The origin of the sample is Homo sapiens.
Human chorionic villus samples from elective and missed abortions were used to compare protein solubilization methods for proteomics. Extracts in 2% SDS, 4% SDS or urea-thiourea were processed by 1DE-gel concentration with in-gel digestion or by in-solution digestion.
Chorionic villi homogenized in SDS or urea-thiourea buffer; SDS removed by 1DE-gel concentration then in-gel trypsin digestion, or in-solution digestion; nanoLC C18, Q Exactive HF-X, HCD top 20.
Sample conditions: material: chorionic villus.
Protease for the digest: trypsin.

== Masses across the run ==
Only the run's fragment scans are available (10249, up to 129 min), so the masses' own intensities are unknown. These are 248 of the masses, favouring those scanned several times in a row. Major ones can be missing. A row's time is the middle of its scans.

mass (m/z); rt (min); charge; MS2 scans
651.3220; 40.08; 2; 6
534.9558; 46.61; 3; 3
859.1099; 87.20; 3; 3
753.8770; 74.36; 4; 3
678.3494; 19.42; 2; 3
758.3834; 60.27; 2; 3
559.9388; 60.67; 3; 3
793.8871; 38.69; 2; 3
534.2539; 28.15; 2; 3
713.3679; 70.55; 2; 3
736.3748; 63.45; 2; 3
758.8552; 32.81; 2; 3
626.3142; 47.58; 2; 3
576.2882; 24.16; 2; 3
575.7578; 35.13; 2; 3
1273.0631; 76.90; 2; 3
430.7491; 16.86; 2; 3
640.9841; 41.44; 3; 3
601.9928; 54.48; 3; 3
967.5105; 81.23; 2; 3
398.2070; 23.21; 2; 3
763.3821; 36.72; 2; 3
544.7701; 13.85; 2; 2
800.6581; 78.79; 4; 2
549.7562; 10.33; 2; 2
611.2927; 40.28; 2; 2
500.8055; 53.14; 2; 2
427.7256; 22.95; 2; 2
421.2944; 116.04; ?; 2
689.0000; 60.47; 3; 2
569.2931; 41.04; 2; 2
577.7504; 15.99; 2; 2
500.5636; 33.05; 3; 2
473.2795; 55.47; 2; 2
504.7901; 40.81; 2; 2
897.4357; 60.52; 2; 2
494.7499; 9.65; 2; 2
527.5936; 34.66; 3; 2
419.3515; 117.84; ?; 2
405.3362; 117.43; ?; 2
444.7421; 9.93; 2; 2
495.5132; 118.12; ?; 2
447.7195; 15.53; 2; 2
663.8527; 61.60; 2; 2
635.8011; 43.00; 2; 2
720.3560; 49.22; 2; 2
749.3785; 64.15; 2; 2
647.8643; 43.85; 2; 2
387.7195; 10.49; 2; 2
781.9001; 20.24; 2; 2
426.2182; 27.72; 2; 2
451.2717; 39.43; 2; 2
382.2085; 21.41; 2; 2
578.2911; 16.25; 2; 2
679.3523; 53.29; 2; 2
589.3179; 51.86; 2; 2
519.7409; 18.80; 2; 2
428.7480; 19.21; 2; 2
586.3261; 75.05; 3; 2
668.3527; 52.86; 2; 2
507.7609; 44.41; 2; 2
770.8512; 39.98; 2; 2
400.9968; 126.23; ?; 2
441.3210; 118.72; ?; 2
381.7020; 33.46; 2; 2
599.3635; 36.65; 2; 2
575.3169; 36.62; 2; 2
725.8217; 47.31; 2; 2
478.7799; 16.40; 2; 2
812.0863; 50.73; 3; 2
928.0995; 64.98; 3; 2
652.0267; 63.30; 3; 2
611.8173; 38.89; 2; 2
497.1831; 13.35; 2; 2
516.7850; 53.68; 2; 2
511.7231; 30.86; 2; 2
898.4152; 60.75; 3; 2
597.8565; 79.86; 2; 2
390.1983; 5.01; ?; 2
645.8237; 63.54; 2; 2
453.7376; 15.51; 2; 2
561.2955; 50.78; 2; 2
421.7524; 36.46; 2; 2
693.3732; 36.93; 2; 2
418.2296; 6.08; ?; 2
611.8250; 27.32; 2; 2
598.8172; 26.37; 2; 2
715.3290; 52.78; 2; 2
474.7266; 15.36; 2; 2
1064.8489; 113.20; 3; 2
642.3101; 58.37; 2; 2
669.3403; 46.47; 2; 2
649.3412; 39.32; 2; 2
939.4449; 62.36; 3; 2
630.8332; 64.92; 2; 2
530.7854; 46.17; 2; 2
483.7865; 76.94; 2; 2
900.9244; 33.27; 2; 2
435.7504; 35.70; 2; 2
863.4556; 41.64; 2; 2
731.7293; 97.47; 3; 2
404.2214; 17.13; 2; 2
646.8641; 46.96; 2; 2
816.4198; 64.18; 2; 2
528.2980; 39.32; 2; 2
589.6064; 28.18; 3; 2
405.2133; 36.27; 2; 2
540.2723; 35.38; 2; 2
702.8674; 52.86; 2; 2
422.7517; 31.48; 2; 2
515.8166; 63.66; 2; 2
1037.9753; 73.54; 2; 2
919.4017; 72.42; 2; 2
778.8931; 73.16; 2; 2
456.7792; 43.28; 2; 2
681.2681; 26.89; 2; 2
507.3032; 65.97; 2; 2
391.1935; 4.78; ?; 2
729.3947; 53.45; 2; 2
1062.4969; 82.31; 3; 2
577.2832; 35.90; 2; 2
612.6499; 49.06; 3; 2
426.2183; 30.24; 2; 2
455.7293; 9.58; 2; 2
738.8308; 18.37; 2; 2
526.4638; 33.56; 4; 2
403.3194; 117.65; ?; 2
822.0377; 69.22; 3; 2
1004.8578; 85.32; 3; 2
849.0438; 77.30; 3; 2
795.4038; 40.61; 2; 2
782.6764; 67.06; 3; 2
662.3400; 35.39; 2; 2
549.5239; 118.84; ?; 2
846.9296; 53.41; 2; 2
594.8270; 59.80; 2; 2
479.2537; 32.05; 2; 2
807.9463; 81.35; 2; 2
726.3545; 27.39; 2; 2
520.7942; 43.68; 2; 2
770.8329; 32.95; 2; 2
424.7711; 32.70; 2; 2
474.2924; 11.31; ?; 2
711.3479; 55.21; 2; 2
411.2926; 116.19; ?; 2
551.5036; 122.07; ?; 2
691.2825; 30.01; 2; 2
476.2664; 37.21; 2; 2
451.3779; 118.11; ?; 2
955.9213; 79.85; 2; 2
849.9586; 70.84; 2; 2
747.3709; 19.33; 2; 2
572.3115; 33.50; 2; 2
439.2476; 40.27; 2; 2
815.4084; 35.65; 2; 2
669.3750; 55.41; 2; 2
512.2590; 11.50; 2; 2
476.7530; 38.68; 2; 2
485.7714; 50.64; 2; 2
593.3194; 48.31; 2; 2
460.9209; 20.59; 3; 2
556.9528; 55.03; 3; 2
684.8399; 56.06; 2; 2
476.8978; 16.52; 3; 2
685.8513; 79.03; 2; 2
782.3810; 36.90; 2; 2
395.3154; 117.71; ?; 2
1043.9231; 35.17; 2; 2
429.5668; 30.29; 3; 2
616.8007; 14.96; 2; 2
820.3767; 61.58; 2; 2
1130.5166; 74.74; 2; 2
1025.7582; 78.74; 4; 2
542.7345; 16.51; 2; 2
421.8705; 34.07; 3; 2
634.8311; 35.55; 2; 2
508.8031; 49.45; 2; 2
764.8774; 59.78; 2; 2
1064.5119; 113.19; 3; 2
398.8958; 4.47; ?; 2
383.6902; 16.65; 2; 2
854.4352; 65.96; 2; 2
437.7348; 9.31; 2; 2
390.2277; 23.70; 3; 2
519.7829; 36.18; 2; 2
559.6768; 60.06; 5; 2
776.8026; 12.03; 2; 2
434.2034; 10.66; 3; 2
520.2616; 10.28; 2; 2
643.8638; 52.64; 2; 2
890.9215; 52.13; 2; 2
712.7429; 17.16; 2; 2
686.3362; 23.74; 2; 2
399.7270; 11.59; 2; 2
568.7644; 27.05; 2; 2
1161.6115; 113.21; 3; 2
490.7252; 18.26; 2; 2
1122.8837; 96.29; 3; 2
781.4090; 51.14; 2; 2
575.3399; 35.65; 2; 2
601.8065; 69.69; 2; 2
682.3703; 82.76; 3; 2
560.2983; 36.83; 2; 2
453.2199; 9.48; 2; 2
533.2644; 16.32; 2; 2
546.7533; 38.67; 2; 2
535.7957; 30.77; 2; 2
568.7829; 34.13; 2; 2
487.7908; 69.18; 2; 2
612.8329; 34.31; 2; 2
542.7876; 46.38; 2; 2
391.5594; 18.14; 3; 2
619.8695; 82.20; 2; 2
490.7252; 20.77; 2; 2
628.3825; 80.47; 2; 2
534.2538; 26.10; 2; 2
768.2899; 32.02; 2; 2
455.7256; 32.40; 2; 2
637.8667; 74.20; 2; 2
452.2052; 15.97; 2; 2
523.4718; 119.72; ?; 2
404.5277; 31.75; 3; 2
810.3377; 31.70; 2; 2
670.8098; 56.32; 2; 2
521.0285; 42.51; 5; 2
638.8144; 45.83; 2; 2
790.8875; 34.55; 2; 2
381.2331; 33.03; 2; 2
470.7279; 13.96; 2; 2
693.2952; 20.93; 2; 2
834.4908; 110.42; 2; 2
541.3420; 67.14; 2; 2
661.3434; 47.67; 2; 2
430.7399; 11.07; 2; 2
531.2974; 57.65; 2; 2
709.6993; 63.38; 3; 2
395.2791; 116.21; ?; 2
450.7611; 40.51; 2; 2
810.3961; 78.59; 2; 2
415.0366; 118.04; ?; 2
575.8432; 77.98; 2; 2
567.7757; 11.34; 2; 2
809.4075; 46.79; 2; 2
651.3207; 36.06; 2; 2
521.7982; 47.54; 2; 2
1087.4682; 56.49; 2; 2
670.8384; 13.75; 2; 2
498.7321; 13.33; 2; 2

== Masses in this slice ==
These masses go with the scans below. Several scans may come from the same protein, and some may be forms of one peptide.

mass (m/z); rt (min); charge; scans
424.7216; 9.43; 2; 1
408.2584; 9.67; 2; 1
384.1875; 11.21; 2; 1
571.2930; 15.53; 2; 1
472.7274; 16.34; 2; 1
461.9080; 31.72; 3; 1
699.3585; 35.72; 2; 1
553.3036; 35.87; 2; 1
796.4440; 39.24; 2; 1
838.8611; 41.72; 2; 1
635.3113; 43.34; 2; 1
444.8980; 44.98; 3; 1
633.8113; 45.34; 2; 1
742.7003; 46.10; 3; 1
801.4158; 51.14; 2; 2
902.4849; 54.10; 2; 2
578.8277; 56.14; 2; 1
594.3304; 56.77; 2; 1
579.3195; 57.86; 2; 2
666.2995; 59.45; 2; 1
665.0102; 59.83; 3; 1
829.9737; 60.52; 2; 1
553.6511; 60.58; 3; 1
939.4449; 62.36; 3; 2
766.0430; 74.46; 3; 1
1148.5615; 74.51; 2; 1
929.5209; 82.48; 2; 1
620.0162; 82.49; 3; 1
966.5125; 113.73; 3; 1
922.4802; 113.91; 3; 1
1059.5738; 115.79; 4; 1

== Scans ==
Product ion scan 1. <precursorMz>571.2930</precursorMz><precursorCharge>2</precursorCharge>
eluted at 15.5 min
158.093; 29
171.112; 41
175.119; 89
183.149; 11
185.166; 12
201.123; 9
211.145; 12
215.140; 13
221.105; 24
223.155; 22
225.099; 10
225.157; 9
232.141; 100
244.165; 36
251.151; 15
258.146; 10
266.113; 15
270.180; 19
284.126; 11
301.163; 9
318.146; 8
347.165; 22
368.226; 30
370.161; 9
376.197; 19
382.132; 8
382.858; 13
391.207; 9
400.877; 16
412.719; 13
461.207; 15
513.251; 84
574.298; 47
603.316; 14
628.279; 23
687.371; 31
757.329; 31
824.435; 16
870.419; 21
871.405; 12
Leading candidate: VAM(+15.99)HILNN(+0.98)GR
Assignment confidence: 0.99
Lower-ranked matches: none
Protein: Very long-chain specific acyl-CoA dehydrogenase, mitochondrial (ACADVL, P49748)
Fragment ions: y1-NH3 at 158.093, b2 at 171.112, y1 at 175.119, internal HI-CO at 223.155, y2 at 232.141, internal HI at 251.151, b3 at 318.146, y3 at 347.165, b4-CH4SO at 391.207, y7^2 at 412.719, y4 at 461.207, y9-NH3^2 at 513.251, y5 at 574.298, y6 at 687.371, y7 at 824.435

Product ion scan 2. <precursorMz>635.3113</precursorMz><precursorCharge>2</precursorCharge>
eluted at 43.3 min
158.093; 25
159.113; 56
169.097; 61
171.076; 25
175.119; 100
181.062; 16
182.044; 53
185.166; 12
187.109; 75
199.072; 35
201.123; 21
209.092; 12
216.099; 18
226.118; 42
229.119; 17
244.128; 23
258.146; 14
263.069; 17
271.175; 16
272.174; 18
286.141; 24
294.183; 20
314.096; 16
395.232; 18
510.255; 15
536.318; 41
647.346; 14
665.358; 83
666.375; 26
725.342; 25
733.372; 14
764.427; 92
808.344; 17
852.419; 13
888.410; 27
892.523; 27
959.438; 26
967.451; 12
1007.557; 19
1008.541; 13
Leading candidate: DM(+15.99)DKVETFLR
Assignment confidence: 0.99
Lower-ranked matches: none
Protein: Chorionic somatomammotropin hormone 1 (CSH1, P0DML2) (or a close relative)
Fragment ions: y1-NH3 at 158.093, y1 at 175.119, b2-CH4SO at 199.072, b2 at 263.069, y2-NH3 at 271.175, b3-CH4SO at 314.096, y4 at 536.318, y5-H2O at 647.346, y5 at 665.358, y6 at 764.427, y7 at 892.523, y8 at 1007.557

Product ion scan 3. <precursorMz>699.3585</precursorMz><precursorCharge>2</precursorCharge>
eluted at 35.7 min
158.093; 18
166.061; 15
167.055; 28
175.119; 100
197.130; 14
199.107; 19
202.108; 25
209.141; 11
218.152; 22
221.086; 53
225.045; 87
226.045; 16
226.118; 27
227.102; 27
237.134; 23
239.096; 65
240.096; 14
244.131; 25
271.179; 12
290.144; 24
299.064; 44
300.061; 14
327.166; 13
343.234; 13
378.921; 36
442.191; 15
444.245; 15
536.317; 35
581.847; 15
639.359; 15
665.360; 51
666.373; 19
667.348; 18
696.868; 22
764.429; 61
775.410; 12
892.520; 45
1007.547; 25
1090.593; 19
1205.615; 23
Relative to scan 2, the neutral mass is about 128.09 Da heavier. Recurring here: that scan's y1, y4, y5, y6, y7 and y8.
Leading candidate: KDM(+15.99)DKVETFLR
Assignment confidence: 0.99
Lower-ranked matches: none
Protein: Chorionic somatomammotropin hormone 1 (CSH1, P0DML2) (or a close relative)
Fragment ions: y1-NH3 at 158.093, y1 at 175.119, b2-H2O at 226.118, b2-NH3 at 227.102, b2 at 244.131, y2-NH3 at 271.179, b3-CH4SO at 327.166, b4-CH4SO at 442.191, y4 at 536.317, y5 at 665.360, y6 at 764.429, y7 at 892.520, y8 at 1007.547, y9-CH4SO at 1090.593, y10-CH4SO at 1205.615

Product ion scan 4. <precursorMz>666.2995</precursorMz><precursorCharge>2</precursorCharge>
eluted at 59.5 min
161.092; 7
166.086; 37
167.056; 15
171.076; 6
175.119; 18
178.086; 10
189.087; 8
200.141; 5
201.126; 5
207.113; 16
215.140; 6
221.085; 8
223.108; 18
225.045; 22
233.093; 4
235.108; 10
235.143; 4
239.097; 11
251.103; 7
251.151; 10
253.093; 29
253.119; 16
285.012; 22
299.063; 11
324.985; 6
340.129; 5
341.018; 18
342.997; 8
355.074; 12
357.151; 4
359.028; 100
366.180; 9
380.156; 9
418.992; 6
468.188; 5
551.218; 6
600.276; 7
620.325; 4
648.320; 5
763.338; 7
Leading candidate: YSFLHDSQTSF
Assignment confidence: 0.99
Lower-ranked matches: none
Protein: Chorionic somatomammotropin hormone 1 (CSH1, P0DML2) (or a close relative)
Fragment ions: y1 at 166.086, a2 at 223.108, b2-H2O at 233.093, y2-H2O at 235.108, b2 at 251.103, y2 at 253.119, internal LHD at 366.180, b3-H2O at 380.156, internal HDSQ at 468.188, b5 at 648.320, b6 at 763.338

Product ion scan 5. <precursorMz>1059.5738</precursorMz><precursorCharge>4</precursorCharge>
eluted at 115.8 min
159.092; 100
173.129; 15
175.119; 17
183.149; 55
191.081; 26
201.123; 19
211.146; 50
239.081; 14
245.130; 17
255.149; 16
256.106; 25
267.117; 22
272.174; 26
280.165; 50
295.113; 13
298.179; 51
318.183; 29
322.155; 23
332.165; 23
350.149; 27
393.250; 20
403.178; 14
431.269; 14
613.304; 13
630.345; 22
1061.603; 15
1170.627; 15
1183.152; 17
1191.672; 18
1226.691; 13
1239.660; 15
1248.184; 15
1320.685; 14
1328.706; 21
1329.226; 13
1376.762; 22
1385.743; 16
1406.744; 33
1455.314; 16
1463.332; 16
Leading candidate: WSFPLSLMYWIGFLLEIVSFLLRPIYTYRPPFNR
Assignment confidence: 0.60
Lower-ranked matches: none of these (0.40)
Protein: 3 beta-hydroxysteroid dehydrogenase/Delta 5-->4-isomerase type 1 (HSD3B1, P14060), if the peptide is right
Fragment ions: imm(W) at 159.092, y1 at 175.119, b2-H2O at 256.106, internal PLS-H2O at 280.165, internal PLS at 298.179, internal IGF at 318.183, internal SLM at 332.165, b3-H2O at 403.178, b5-H2O at 613.304, y5 at 630.345, y17-NH3^2 at 1061.603, b23^2 at 1406.744, b24^2 at 1455.314

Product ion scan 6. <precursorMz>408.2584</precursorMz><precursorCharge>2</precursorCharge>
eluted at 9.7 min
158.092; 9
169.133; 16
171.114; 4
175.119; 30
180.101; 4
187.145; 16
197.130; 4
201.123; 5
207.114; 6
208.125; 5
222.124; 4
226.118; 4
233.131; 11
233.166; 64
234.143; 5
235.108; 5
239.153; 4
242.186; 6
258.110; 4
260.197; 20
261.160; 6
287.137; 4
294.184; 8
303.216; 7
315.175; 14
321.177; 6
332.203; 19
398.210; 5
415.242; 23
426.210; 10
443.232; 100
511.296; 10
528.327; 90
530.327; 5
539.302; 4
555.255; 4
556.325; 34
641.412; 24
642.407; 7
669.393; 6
Leading candidate: RTGQILK
Assignment confidence: 0.75
Lower-ranked matches: none of these (0.25)
Protein: Chorionic somatomammotropin hormone 1 (CSH1, P0DML2) (or a close relative), if the peptide is right
Fragment ions: b4^2 at 222.124, y2-H2O at 242.186, y2 at 260.197, b3 at 315.175, a4 at 415.242, b4-NH3 at 426.210, b4 at 443.232, a5 at 528.327, b5-NH3 at 539.302, b5 at 556.325, a6 at 641.412, b6 at 669.393

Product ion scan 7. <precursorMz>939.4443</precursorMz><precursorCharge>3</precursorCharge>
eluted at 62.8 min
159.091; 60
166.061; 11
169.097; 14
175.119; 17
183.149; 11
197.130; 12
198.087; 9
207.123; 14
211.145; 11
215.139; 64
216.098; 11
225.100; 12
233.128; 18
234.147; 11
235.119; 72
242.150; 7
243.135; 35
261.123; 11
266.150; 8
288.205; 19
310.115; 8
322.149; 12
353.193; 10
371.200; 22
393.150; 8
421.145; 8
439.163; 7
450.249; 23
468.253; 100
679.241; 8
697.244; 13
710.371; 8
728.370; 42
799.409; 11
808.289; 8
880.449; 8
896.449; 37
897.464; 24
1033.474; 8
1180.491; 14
Leading candidate: EIIQN(+0.98)GHEEEPLENTWPAPYPHSK
Assignment confidence: 0.85
Lower-ranked matches: none of these (0.15)
Protein: 3 beta-hydroxysteroid dehydrogenase/Delta 5-->4-isomerase type 1 (HSD3B1, P14060)
Fragment ions: imm(W) at 159.091, internal PA at 169.097, internal NT-H2O at 198.087, internal PH-CO at 207.123, a2 at 215.139, internal NT at 216.098, internal PY-CO at 233.128, y2 at 234.147, internal PH at 235.119, internal IQ at 242.150, b2 at 243.135, internal PY at 261.123, internal PAP at 266.150, internal N(+0.98)GH at 310.115, internal PHS at 322.149, y3-H2O at 353.193, y3 at 371.200, y4-H2O at 450.249, y4 at 468.253, y6-H2O at 710.371, y6 at 728.370, y7 at 799.409, y8 at 896.449, b9-H2O at 1033.474, b10 at 1180.491

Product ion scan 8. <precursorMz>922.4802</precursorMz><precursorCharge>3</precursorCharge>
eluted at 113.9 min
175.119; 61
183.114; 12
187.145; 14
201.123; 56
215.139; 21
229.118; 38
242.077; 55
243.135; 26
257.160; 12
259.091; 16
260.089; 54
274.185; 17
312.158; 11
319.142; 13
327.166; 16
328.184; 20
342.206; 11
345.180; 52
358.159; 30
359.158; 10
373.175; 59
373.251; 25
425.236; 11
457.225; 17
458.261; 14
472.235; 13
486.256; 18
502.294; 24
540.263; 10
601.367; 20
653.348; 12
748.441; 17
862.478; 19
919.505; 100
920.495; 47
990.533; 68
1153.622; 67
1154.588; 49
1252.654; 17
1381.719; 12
Leading candidate: GSDIIVDLEVTLEEVYAGNFVEVVR
Assignment confidence: 0.99
Lower-ranked matches: none
Protein: DnaJ homolog subfamily B member 11 (DNAJB11, Q9UBS4)
Fragment ions: y1 at 175.119, internal VT-H2O at 183.114, internal TL-CO at 187.145, internal VT at 201.123, internal TL at 215.139, internal DI at 229.118, b3-H2O at 242.077, y4-NH3^2 at 243.135, y2-NH3 at 257.160, internal EE at 259.091, b3 at 260.089, y2 at 274.185, internal GNF at 319.142, internal IVD at 328.184, internal DLE at 358.159, b4 at 373.175, y3 at 373.251, a5 at 458.261, b5 at 486.256, y4 at 502.294, y5 at 601.367, y6 at 748.441, y7 at 862.478, y8 at 919.505, y9 at 990.533, y10 at 1153.622, y11 at 1252.654, y12 at 1381.719

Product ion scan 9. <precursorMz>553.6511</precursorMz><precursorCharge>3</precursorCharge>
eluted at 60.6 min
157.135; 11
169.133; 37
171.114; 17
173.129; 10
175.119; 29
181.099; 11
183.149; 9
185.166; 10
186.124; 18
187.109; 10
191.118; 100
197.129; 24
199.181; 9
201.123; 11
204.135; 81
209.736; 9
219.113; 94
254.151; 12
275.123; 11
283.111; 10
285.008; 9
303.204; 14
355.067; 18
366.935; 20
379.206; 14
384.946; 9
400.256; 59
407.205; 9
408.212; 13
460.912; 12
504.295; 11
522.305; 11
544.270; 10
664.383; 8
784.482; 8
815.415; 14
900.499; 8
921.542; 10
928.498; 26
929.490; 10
Leading candidate: FALPTAHHTLGLPVGK
Assignment confidence: 0.90
Lower-ranked matches: none
Protein: NADH-cytochrome b5 reductase 1 (CYB5R1, Q9UHQ9)
Fragment ions: internal PV-CO at 169.133, internal LG at 171.114, y2-H2O at 186.124, y2-NH3 at 187.109, a2 at 191.118, internal PV at 197.129, y2 at 204.135, b2 at 219.113, internal PVG at 254.151, internal HH at 275.123, y3 at 303.204, y4 at 400.256, internal PTAH at 407.205, y13^2 at 664.383, y8 at 784.482, y9 at 921.542

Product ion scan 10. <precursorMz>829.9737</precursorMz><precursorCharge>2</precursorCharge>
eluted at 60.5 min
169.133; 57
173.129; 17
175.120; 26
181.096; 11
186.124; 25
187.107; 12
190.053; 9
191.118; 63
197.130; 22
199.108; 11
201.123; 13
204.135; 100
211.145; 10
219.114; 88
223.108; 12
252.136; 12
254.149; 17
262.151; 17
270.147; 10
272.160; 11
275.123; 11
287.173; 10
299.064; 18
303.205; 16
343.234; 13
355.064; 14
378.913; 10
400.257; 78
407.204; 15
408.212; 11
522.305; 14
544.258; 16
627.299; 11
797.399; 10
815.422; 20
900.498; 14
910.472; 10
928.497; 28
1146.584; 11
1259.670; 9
Same neutral mass as scan 9, at another charge and at about the same time. Recurring here: that scan's b2, y2, y3 and y4.
Leading candidate: FALPTAHHTLGLPVGK
Assignment confidence: 0.90
Lower-ranked matches: none
Protein: NADH-cytochrome b5 reductase 1 (CYB5R1, Q9UHQ9)
Fragment ions: internal PV-CO at 169.133, internal PT-H2O at 181.096, y2-H2O at 186.124, y2-NH3 at 187.107, a2 at 191.118, internal PV at 197.130, internal PT at 199.108, y2 at 204.135, internal LP at 211.145, b2 at 219.114, internal PTA-H2O at 252.136, internal PVG at 254.149, internal PTA at 270.147, internal TLG at 272.160, internal HH at 275.123, y3 at 303.205, y4 at 400.257, internal PTAH at 407.204

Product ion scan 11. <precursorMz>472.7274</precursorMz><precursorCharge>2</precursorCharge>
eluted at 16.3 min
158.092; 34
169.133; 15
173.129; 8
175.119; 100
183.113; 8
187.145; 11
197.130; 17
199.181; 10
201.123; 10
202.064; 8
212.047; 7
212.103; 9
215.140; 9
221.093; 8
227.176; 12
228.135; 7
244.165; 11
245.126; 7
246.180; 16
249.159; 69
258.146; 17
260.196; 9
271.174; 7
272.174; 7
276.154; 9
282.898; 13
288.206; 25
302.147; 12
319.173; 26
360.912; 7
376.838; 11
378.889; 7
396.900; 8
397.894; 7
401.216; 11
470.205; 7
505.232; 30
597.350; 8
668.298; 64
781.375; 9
Leading candidate: YIYGEGSR
Assignment confidence: 0.99
Lower-ranked matches: none
Protein: 3 beta-hydroxysteroid dehydrogenase/Delta 5-->4-isomerase type 1 (HSD3B1, P14060)
Fragment ions: y1-NH3 at 158.092, y1 at 175.119, internal YG at 221.093, y2-NH3 at 245.126, a2 at 249.159, y3-NH3 at 302.147, y3 at 319.173, y5 at 505.232, y6 at 668.298, y7 at 781.375

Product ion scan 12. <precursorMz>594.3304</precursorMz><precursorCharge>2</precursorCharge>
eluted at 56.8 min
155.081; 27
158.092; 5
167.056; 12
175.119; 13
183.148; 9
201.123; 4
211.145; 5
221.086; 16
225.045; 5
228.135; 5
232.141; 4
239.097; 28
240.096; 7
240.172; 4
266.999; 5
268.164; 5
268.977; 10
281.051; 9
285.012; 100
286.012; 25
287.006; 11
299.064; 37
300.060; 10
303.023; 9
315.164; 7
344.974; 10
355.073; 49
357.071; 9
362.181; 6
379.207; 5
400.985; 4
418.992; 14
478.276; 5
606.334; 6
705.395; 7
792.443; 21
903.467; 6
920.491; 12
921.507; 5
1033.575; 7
Leading candidate: GPLQSVQVFGR
Assignment confidence: 0.99
Lower-ranked matches: none
Protein: Small ribosomal subunit protein uS9 (RPS16, P62249)
Fragment ions: b2 at 155.081, y1-NH3 at 158.092, y1 at 175.119, y2 at 232.141, a3 at 240.172, b3 at 268.164, internal QSV at 315.164, y3-NH3 at 362.181, y3 at 379.207, y4 at 478.276, y5 at 606.334, y6 at 705.395, y8-NH3 at 903.467, y8 at 920.491, y9 at 1033.575

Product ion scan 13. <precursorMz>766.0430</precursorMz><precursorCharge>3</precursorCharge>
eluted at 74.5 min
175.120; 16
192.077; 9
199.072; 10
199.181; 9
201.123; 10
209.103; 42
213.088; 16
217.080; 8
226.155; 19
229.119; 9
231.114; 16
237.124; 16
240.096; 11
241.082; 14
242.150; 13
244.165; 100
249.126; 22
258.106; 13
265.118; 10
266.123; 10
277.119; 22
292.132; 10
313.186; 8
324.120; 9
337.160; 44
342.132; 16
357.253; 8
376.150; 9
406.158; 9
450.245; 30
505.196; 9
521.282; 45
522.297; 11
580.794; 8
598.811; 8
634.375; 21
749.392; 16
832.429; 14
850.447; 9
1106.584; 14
Leading candidate: AHQLAIDTYQEFEETYIPK
Assignment confidence: 0.99
Lower-ranked matches: none
Protein: Chorionic somatomammotropin hormone 1 (CSH1, P0DML2) (or a close relative)
Fragment ions: internal DT-H2O at 199.072, internal ID-CO at 201.123, b2 at 209.103, internal DT at 217.080, y2-H2O at 226.155, internal ID at 229.119, internal TY-CO at 237.124, internal QE-H2O at 240.096, internal QL at 242.150, y2 at 244.165, internal QE at 258.106, internal TY at 265.118, internal HQ at 266.123, internal EF at 277.119, internal QLA at 313.186, b3 at 337.160, y3 at 357.253, internal EFE at 406.158, b4 at 450.245, b5 at 521.282, b7 at 749.392, b8-H2O at 832.429, b8 at 850.447

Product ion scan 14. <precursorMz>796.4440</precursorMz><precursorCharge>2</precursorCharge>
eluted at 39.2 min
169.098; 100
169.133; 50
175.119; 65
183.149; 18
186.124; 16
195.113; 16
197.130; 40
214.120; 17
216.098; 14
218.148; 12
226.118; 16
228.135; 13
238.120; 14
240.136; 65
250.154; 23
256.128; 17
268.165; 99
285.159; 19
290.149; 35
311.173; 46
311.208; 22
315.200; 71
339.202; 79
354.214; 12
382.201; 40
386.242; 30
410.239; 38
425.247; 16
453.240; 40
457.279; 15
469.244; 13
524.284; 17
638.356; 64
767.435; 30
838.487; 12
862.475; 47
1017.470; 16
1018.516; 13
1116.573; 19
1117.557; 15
Leading candidate: APVAAATTAAPAAAAAPAK
Assignment confidence: 0.99
Lower-ranked matches: none
Protein: Large ribosomal subunit protein uL10 (RPLP0, P05388)
Fragment ions: b2 at 169.098, internal AAA at 214.120, y2 at 218.148, internal AAP at 240.136, b3-H2O at 250.154, b3 at 268.165, internal AAPA at 311.173, a4 at 311.208, y3 at 315.200, b4 at 339.202, y4 at 386.242, b5 at 410.239, y5 at 457.279, y9 at 767.435, y10 at 838.487

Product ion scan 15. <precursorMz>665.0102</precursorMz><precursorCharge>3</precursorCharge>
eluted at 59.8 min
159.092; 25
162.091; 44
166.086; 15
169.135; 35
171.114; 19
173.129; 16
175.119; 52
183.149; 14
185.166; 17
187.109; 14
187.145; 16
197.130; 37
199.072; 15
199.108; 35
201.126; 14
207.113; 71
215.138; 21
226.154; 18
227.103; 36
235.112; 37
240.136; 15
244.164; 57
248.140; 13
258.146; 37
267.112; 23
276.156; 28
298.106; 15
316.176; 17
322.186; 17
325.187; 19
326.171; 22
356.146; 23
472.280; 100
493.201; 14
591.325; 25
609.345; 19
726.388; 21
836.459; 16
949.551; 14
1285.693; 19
Leading candidate: none found

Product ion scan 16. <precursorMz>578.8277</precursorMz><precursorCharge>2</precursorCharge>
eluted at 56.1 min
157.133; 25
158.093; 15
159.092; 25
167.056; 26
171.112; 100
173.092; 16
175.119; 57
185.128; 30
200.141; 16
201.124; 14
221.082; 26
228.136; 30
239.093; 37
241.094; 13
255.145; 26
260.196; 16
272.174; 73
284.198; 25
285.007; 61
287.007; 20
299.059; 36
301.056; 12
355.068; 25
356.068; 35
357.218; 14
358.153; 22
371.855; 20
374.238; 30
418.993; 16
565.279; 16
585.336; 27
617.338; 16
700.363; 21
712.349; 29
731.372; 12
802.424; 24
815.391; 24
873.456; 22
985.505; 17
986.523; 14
Leading candidate: AVLAANGWNLK
Assignment confidence: 0.99
Lower-ranked matches: none
Protein: 3 beta-hydroxysteroid dehydrogenase/Delta 5-->4-isomerase type 1 (HSD3B1, P14060) (or a close relative)
Fragment ions: imm(W) at 159.092, b2 at 171.112, y2 at 260.196, b3 at 284.198, y3 at 374.238, y5 at 617.338, y6 at 731.372, y7 at 802.424, y8 at 873.456

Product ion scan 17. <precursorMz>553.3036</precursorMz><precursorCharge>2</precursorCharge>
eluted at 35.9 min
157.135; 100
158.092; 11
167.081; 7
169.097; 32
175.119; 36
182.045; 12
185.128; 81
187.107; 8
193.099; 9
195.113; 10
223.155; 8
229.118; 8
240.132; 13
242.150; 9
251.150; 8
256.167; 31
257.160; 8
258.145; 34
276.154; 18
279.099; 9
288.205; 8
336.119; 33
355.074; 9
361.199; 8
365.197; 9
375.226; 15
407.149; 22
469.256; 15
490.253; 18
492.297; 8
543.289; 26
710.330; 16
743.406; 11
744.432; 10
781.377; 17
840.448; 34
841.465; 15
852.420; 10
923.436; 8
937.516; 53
Leading candidate: APPPSLPSPSR
Assignment confidence: 0.99
Lower-ranked matches: none
Protein: Choriogonadotropin subunit beta variant 2 (CGB2, Q6NT52) (or a close relative)
Fragment ions: y1-NH3 at 158.092, b2 at 169.097, y1 at 175.119, y9^2 at 469.256, y5 at 543.289, y7 at 743.406, y9 at 937.516

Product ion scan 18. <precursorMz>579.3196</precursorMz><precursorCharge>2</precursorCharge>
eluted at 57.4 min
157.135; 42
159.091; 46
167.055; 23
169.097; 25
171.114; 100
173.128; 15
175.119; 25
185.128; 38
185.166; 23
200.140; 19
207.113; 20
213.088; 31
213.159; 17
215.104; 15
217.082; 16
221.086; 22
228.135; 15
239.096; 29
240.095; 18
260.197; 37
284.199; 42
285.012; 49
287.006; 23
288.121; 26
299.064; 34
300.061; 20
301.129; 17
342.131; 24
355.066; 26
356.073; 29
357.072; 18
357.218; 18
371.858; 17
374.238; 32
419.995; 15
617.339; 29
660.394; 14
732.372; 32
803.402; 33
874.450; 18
Relative to scan 16, the neutral mass is about 0.98 Da heavier. The peaks in common include scan 16's b2, b3, y2, y3 and y5. Moved by the same mass: that scan's y6 to 732.372, y7 to 803.402, y8 to 874.450.
Leading candidate: AVLAAN(+0.98)GWNLK
Assignment confidence: 0.98
Lower-ranked matches: none
Protein: 3 beta-hydroxysteroid dehydrogenase/Delta 5-->4-isomerase type 1 (HSD3B1, P14060) (or a close relative)
Fragment ions: imm(W) at 159.091, b2 at 171.114, y2 at 260.197, b3 at 284.199, y3-NH3 at 357.218, y3 at 374.238, y5 at 617.339, y6 at 732.372, y7 at 803.402, y8 at 874.450

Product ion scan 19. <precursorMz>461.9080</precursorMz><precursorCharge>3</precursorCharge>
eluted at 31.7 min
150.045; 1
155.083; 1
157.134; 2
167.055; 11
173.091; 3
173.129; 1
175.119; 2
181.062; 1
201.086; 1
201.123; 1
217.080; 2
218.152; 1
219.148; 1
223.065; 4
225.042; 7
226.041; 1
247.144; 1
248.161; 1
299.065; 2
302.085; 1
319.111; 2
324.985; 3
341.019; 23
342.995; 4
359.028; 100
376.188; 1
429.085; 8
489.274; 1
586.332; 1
Leading candidate: M(+15.99)IQVYFPKEGR
Assignment confidence: 0.90
Lower-ranked matches: none
Protein: Small ribosomal subunit protein mS22 (MRPS22, P82650)
Fragment ions: y1 at 175.119, y4 at 489.274, y5 at 586.332

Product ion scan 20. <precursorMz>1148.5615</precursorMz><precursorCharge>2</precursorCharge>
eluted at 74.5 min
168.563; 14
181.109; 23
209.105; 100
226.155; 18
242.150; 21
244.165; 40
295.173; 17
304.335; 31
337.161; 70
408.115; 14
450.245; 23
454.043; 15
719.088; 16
Same neutral mass as scan 13, at another charge and at about the same time. The peaks in common include that scan's b2, b3, b4 and y2.
Leading candidate: AHQLAIDTYQEFEETYIPK
Assignment confidence: 0.60
Lower-ranked matches: none of these (0.40)
Protein: Chorionic somatomammotropin hormone 1 (CSH1, P0DML2) (or a close relative), if the peptide is right
Fragment ions: a2 at 181.109, b2 at 209.105, y2-H2O at 226.155, internal QL at 242.150, y2 at 244.165, b3 at 337.161, b4 at 450.245

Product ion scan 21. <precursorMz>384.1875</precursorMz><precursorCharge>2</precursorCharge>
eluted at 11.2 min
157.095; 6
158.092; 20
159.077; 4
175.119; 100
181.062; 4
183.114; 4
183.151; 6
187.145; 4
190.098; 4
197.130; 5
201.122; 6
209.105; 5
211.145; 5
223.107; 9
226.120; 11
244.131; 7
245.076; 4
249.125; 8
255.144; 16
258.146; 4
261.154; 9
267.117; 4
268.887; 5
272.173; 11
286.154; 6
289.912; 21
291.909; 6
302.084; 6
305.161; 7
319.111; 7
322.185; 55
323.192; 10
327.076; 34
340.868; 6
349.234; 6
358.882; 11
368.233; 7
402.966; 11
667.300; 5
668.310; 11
Leading candidate: not identified

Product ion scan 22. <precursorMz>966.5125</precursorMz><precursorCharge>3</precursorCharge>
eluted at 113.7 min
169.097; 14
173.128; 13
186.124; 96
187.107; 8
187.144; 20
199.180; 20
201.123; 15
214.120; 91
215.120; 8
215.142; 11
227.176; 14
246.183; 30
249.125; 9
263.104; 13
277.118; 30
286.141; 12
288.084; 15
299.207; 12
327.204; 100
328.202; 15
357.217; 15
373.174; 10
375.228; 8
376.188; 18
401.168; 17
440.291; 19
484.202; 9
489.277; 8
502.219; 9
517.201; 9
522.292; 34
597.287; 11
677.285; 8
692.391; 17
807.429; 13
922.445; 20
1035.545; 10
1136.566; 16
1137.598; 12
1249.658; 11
Leading candidate: NVLIFDLGGGTFDVSILTIDDGIFEVK
Assignment confidence: 0.90
Lower-ranked matches: none
Protein: Heat shock 70 kDa protein 1A (HSPA1A, P0DMV8)
Fragment ions: internal VS-H2O at 169.097, internal SI-CO at 173.128, a2 at 186.124, internal VS at 187.107, internal LT-CO at 187.144, internal LI-CO at 199.180, internal SI at 201.123, b2 at 214.120, internal LT at 215.142, internal LI at 227.176, y2 at 246.183, internal TF at 249.125, internal FD at 263.104, internal FE at 277.118, internal DLG at 286.141, internal DDG at 288.084, a3 at 299.207, b3 at 327.204, y3-H2O at 357.217, y3 at 375.228, internal IFD at 376.188, internal IDDG at 401.168, b4 at 440.291, y4 at 522.292, y6 at 692.391, y7 at 807.429, y8 at 922.445, y9 at 1035.545, y10 at 1136.566, y11 at 1249.658

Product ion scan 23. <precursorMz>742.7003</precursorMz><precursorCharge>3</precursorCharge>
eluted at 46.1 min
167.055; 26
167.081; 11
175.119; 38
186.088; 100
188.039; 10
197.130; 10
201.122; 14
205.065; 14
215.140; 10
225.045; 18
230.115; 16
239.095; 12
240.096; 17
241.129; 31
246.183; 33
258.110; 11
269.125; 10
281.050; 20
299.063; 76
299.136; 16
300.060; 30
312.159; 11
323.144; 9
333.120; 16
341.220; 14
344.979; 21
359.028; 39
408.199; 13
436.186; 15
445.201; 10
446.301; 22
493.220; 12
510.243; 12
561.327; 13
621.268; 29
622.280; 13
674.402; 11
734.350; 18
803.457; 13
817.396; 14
Leading candidate: unknown

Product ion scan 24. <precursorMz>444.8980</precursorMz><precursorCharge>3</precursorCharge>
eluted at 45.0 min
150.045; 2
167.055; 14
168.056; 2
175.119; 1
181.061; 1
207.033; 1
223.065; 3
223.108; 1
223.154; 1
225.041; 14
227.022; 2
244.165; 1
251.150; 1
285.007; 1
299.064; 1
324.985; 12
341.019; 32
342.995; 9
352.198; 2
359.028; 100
Leading candidate: EDAGSYTLHIVK
Assignment confidence: 0.60
Lower-ranked matches: none of these (0.40)
Protein: Pregnancy-specific beta-1-glycoprotein 3 (PSG3, Q16557), if the peptide is right
Fragment ions: none

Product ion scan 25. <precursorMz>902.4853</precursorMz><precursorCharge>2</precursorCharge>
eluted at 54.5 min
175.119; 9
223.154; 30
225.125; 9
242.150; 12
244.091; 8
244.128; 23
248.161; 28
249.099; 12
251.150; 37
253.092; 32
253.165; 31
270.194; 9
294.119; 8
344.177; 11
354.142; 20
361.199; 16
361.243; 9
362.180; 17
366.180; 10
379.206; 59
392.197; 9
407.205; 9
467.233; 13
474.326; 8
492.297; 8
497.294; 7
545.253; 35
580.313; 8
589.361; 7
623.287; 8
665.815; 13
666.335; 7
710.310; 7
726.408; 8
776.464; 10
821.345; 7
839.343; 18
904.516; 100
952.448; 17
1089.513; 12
Leading candidate: LQHLENELTHDIITK
Assignment confidence: 0.99
Lower-ranked matches: none
Protein: Alpha-1-antitrypsin (SERPINA1, P01009)
Fragment ions: b2-NH3 at 225.125, b2 at 242.150, y2 at 248.161, internal THD at 354.142, b3-H2O at 361.199, y3 at 361.243, b3-NH3 at 362.180, b3 at 379.206, y4 at 474.326, b4 at 492.297, y5 at 589.361, b11^2 at 665.815, y6 at 726.408

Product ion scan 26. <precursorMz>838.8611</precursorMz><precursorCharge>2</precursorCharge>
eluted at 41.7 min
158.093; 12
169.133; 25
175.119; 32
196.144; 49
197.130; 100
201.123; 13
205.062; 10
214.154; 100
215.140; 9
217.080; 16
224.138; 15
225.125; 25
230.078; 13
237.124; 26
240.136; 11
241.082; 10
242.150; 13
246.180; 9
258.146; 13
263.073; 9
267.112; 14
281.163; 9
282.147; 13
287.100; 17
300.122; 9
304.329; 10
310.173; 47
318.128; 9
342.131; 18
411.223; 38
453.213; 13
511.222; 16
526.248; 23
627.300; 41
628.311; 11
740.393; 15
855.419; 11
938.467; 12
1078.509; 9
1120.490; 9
Leading candidate: QIGGDGM(+15.99)M(+15.99)DITDTYK
Assignment confidence: 0.99
Lower-ranked matches: none
Protein: Coagulation factor XIII A chain (F13A1, P00488)
Fragment ions: internal IT-H2O at 197.130, internal GM(+15.99) at 205.062, a2 at 214.154, internal IT at 215.140, internal TD at 217.080, b2-H2O at 224.138, b2-NH3 at 225.125, internal GGD at 230.078, b2 at 242.150, b3-H2O at 281.163, b3-NH3 at 282.147, internal GGDG at 287.100, y2 at 310.173, internal TDT at 318.128, y3 at 411.223, b5-H2O at 453.213, b6-NH3 at 511.222, y4 at 526.248, y5 at 627.300, y6 at 740.393, y7 at 855.419

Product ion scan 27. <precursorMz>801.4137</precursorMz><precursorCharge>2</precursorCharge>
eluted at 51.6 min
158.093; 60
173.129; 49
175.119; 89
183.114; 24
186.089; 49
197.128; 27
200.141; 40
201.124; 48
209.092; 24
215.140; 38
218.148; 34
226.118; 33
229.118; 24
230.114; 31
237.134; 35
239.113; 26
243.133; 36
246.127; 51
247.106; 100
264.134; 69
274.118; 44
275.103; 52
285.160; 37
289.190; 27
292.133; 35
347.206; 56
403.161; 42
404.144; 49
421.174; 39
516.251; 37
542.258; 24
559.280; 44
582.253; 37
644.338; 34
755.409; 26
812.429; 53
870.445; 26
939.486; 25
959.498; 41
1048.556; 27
Leading candidate: QYELVVHTDIDAAK
Assignment confidence: 0.90
Lower-ranked matches: none
Protein: NADPH--cytochrome P450 reductase (POR, P16435)
Fragment ions: y2-H2O at 200.141, y2-NH3 at 201.124, y2 at 218.148, a2 at 264.134, b2-H2O at 274.118, b2-NH3 at 275.103, y3 at 289.190, b2 at 292.133, b3-H2O at 403.161, b3-NH3 at 404.144, b3 at 421.174, b4-H2O at 516.251, y8 at 870.445

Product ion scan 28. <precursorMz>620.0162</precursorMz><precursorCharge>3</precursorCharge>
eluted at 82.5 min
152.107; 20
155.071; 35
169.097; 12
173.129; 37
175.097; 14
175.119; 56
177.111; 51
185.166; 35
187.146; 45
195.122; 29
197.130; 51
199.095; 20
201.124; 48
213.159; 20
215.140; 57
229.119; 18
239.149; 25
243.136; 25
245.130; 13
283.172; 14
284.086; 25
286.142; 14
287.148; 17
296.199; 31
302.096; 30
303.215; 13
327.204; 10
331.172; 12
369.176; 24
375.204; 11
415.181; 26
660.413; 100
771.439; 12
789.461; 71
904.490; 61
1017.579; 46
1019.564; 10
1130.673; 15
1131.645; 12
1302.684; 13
Leading candidate: LTVLEGDILDEPFLKR
Assignment confidence: 0.99
Lower-ranked matches: none
Protein: 3 beta-hydroxysteroid dehydrogenase/Delta 5-->4-isomerase type 1 (HSD3B1, P14060) (or a close relative)
Fragment ions: internal TV-CO at 173.129, y1 at 175.119, internal VL-CO at 185.166, a2 at 187.146, b2-H2O at 197.130, internal TV at 201.124, internal VL at 213.159, b2 at 215.140, internal DI at 229.119, internal LE at 243.136, internal PF at 245.130, internal EGD-H2O at 284.086, internal GDI at 286.142, b3-H2O at 296.199, internal EGD at 302.096, y2 at 303.215, internal LEGD at 415.181, y5 at 660.413, y6-H2O at 771.439, y6 at 789.461, y7 at 904.490, y8 at 1017.579, y9 at 1130.673, y11 at 1302.684

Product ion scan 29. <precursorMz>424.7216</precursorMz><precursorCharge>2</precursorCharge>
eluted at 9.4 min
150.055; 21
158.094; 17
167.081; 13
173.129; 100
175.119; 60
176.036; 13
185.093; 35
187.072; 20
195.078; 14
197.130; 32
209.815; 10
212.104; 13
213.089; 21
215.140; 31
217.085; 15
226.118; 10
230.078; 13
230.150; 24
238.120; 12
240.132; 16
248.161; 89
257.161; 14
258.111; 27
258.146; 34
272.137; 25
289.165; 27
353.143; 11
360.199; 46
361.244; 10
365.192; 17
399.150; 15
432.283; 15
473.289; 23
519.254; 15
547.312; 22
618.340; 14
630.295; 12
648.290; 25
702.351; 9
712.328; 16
Leading candidate: ETADAITK
Assignment confidence: 0.99
Lower-ranked matches: none
Protein: Receptor expression-enhancing protein 5 (REEP5, Q00765)
Fragment ions: b2-H2O at 213.089, y2-H2O at 230.150, y2 at 248.161, internal ADA at 258.111, y7^2 at 360.199, y3 at 361.244, b4-H2O at 399.150, y4 at 432.283, y5 at 547.312, y6 at 618.340

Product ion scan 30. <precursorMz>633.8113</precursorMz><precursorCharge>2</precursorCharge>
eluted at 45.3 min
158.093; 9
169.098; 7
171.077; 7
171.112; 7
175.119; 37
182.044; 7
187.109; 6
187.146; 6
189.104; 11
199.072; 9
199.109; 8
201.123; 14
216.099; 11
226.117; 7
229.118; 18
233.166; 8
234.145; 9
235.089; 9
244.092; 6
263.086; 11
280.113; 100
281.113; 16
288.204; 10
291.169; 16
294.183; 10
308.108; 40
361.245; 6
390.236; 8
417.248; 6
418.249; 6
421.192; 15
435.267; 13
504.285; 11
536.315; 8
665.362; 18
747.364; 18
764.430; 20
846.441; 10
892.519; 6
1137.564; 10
Leading candidate: C(+57.02)FIVGADNVGSK
Assignment confidence: 0.99
Lower-ranked matches: none
Protein: Large ribosomal subunit protein uL10 (RPLP0, P05388) (or a close relative)
Fragment ions: y2 at 234.145, internal GAD at 244.092, a2 at 280.113, y3 at 291.169, b2 at 308.108, y4 at 390.236, b3 at 421.192, y5 at 504.285, y8 at 747.364, y9 at 846.441

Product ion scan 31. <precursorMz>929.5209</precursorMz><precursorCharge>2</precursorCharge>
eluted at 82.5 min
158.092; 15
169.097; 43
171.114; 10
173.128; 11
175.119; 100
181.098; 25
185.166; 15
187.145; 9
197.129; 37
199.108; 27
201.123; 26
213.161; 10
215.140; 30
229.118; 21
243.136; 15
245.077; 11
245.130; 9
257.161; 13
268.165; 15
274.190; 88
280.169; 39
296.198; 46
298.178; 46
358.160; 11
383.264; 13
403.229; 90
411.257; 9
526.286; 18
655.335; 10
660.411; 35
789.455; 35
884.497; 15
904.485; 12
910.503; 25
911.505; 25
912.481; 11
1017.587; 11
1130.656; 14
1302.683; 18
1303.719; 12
Same neutral mass as scan 28, at another charge and at about the same time. Recurring here: scan 28's b2, y1, y5, y6, y7, y8, y9 and y11.
Leading candidate: LTVLEGDILDEPFLKR
Assignment confidence: 0.99
Lower-ranked matches: none
Protein: 3 beta-hydroxysteroid dehydrogenase/Delta 5-->4-isomerase type 1 (HSD3B1, P14060) (or a close relative)
Fragment ions: y1-NH3 at 158.092, y1 at 175.119, a2 at 187.145, b2-H2O at 197.129, b2 at 215.140, b3-H2O at 296.198, internal LDE at 358.160, y5 at 660.411, y6 at 789.455, y7 at 904.485, y8 at 1017.587, y9 at 1130.656, y11 at 1302.683

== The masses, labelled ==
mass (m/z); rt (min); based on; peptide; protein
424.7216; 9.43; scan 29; ETADAITK; REEP5
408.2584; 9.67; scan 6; RTGQILK (uncertain); CSH1 (or a close relative), if the peptide is right
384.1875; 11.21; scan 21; no label; -
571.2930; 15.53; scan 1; VAM(+15.99)HILNN(+0.98)GR; ACADVL
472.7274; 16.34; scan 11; YIYGEGSR; HSD3B1
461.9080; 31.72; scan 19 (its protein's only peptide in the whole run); M(+15.99)IQVYFPKEGR; MRPS22 (rests on one peptide)
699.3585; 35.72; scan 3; KDM(+15.99)DKVETFLR; CSH1 (or a close relative)
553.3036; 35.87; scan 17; APPPSLPSPSR; CGB2 (or a close relative)
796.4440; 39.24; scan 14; APVAAATTAAPAAAAAPAK; RPLP0
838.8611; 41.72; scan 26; QIGGDGM(+15.99)M(+15.99)DITDTYK; F13A1
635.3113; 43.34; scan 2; DM(+15.99)DKVETFLR; CSH1 (or a close relative)
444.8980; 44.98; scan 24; EDAGSYTLHIVK (uncertain); PSG3, if the peptide is right
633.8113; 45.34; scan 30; C(+57.02)FIVGADNVGSK; RPLP0 (or a close relative)
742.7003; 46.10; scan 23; no label; -
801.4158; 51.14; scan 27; QYELVVHTDIDAAK; POR
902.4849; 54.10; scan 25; LQHLENELTHDIITK; SERPINA1
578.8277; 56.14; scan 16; AVLAANGWNLK; HSD3B1 (or a close relative)
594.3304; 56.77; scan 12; GPLQSVQVFGR; RPS16
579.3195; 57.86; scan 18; AVLAAN(+0.98)GWNLK; HSD3B1 (or a close relative)
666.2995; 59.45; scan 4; YSFLHDSQTSF; CSH1 (or a close relative)
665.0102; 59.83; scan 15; no label; -
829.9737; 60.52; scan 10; FALPTAHHTLGLPVGK; CYB5R1
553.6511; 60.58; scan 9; FALPTAHHTLGLPVGK; CYB5R1
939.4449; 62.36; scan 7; EIIQN(+0.98)GHEEEPLENTWPAPYPHSK; HSD3B1
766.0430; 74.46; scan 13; AHQLAIDTYQEFEETYIPK; CSH1 (or a close relative)
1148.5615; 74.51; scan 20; AHQLAIDTYQEFEETYIPK (uncertain); CSH1 (or a close relative), if the peptide is right
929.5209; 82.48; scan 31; LTVLEGDILDEPFLKR; HSD3B1 (or a close relative)
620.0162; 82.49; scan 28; LTVLEGDILDEPFLKR; HSD3B1 (or a close relative)
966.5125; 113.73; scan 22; NVLIFDLGGGTFDVSILTIDDGIFEVK; HSPA1A
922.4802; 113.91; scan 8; GSDIIVDLEVTLEEVYAGNFVEVVR; DNAJB11
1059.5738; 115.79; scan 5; WSFPLSLMYWIGFLLEIVSFLLRPIYTYRPPFNR (uncertain); HSD3B1, if the peptide is right

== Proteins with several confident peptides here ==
- Scans 2, 3, 4 and 13: 4 peptides of Chorionic somatomammotropin hormone 1 (CSH1, P0DML2). These scans cover residues 46-64, 68-78 and 194-204 of its 217 residues. Each could also come from a close relative. Scans 6 and 20 may belong here too.
- Scans 7, 11, 16, 18, 28 and 31: 4 peptides of 3 beta-hydroxysteroid dehydrogenase/Delta 5-->4-isomerase type 1 (HSD3B1, P14060). These scans cover residues 56-71, 136-159, 165-175 and 189-196 of its 373 residues. 2 of the peptides could also come from a close relative. Scan 5 may belong here too.
- Scans 14 and 30: 2 peptides of Large ribosomal subunit protein uL10 (RPLP0, P05388). These scans cover residues 27-38 and 279-297 of its 317 residues. 1 of the peptides could also come from a close relative.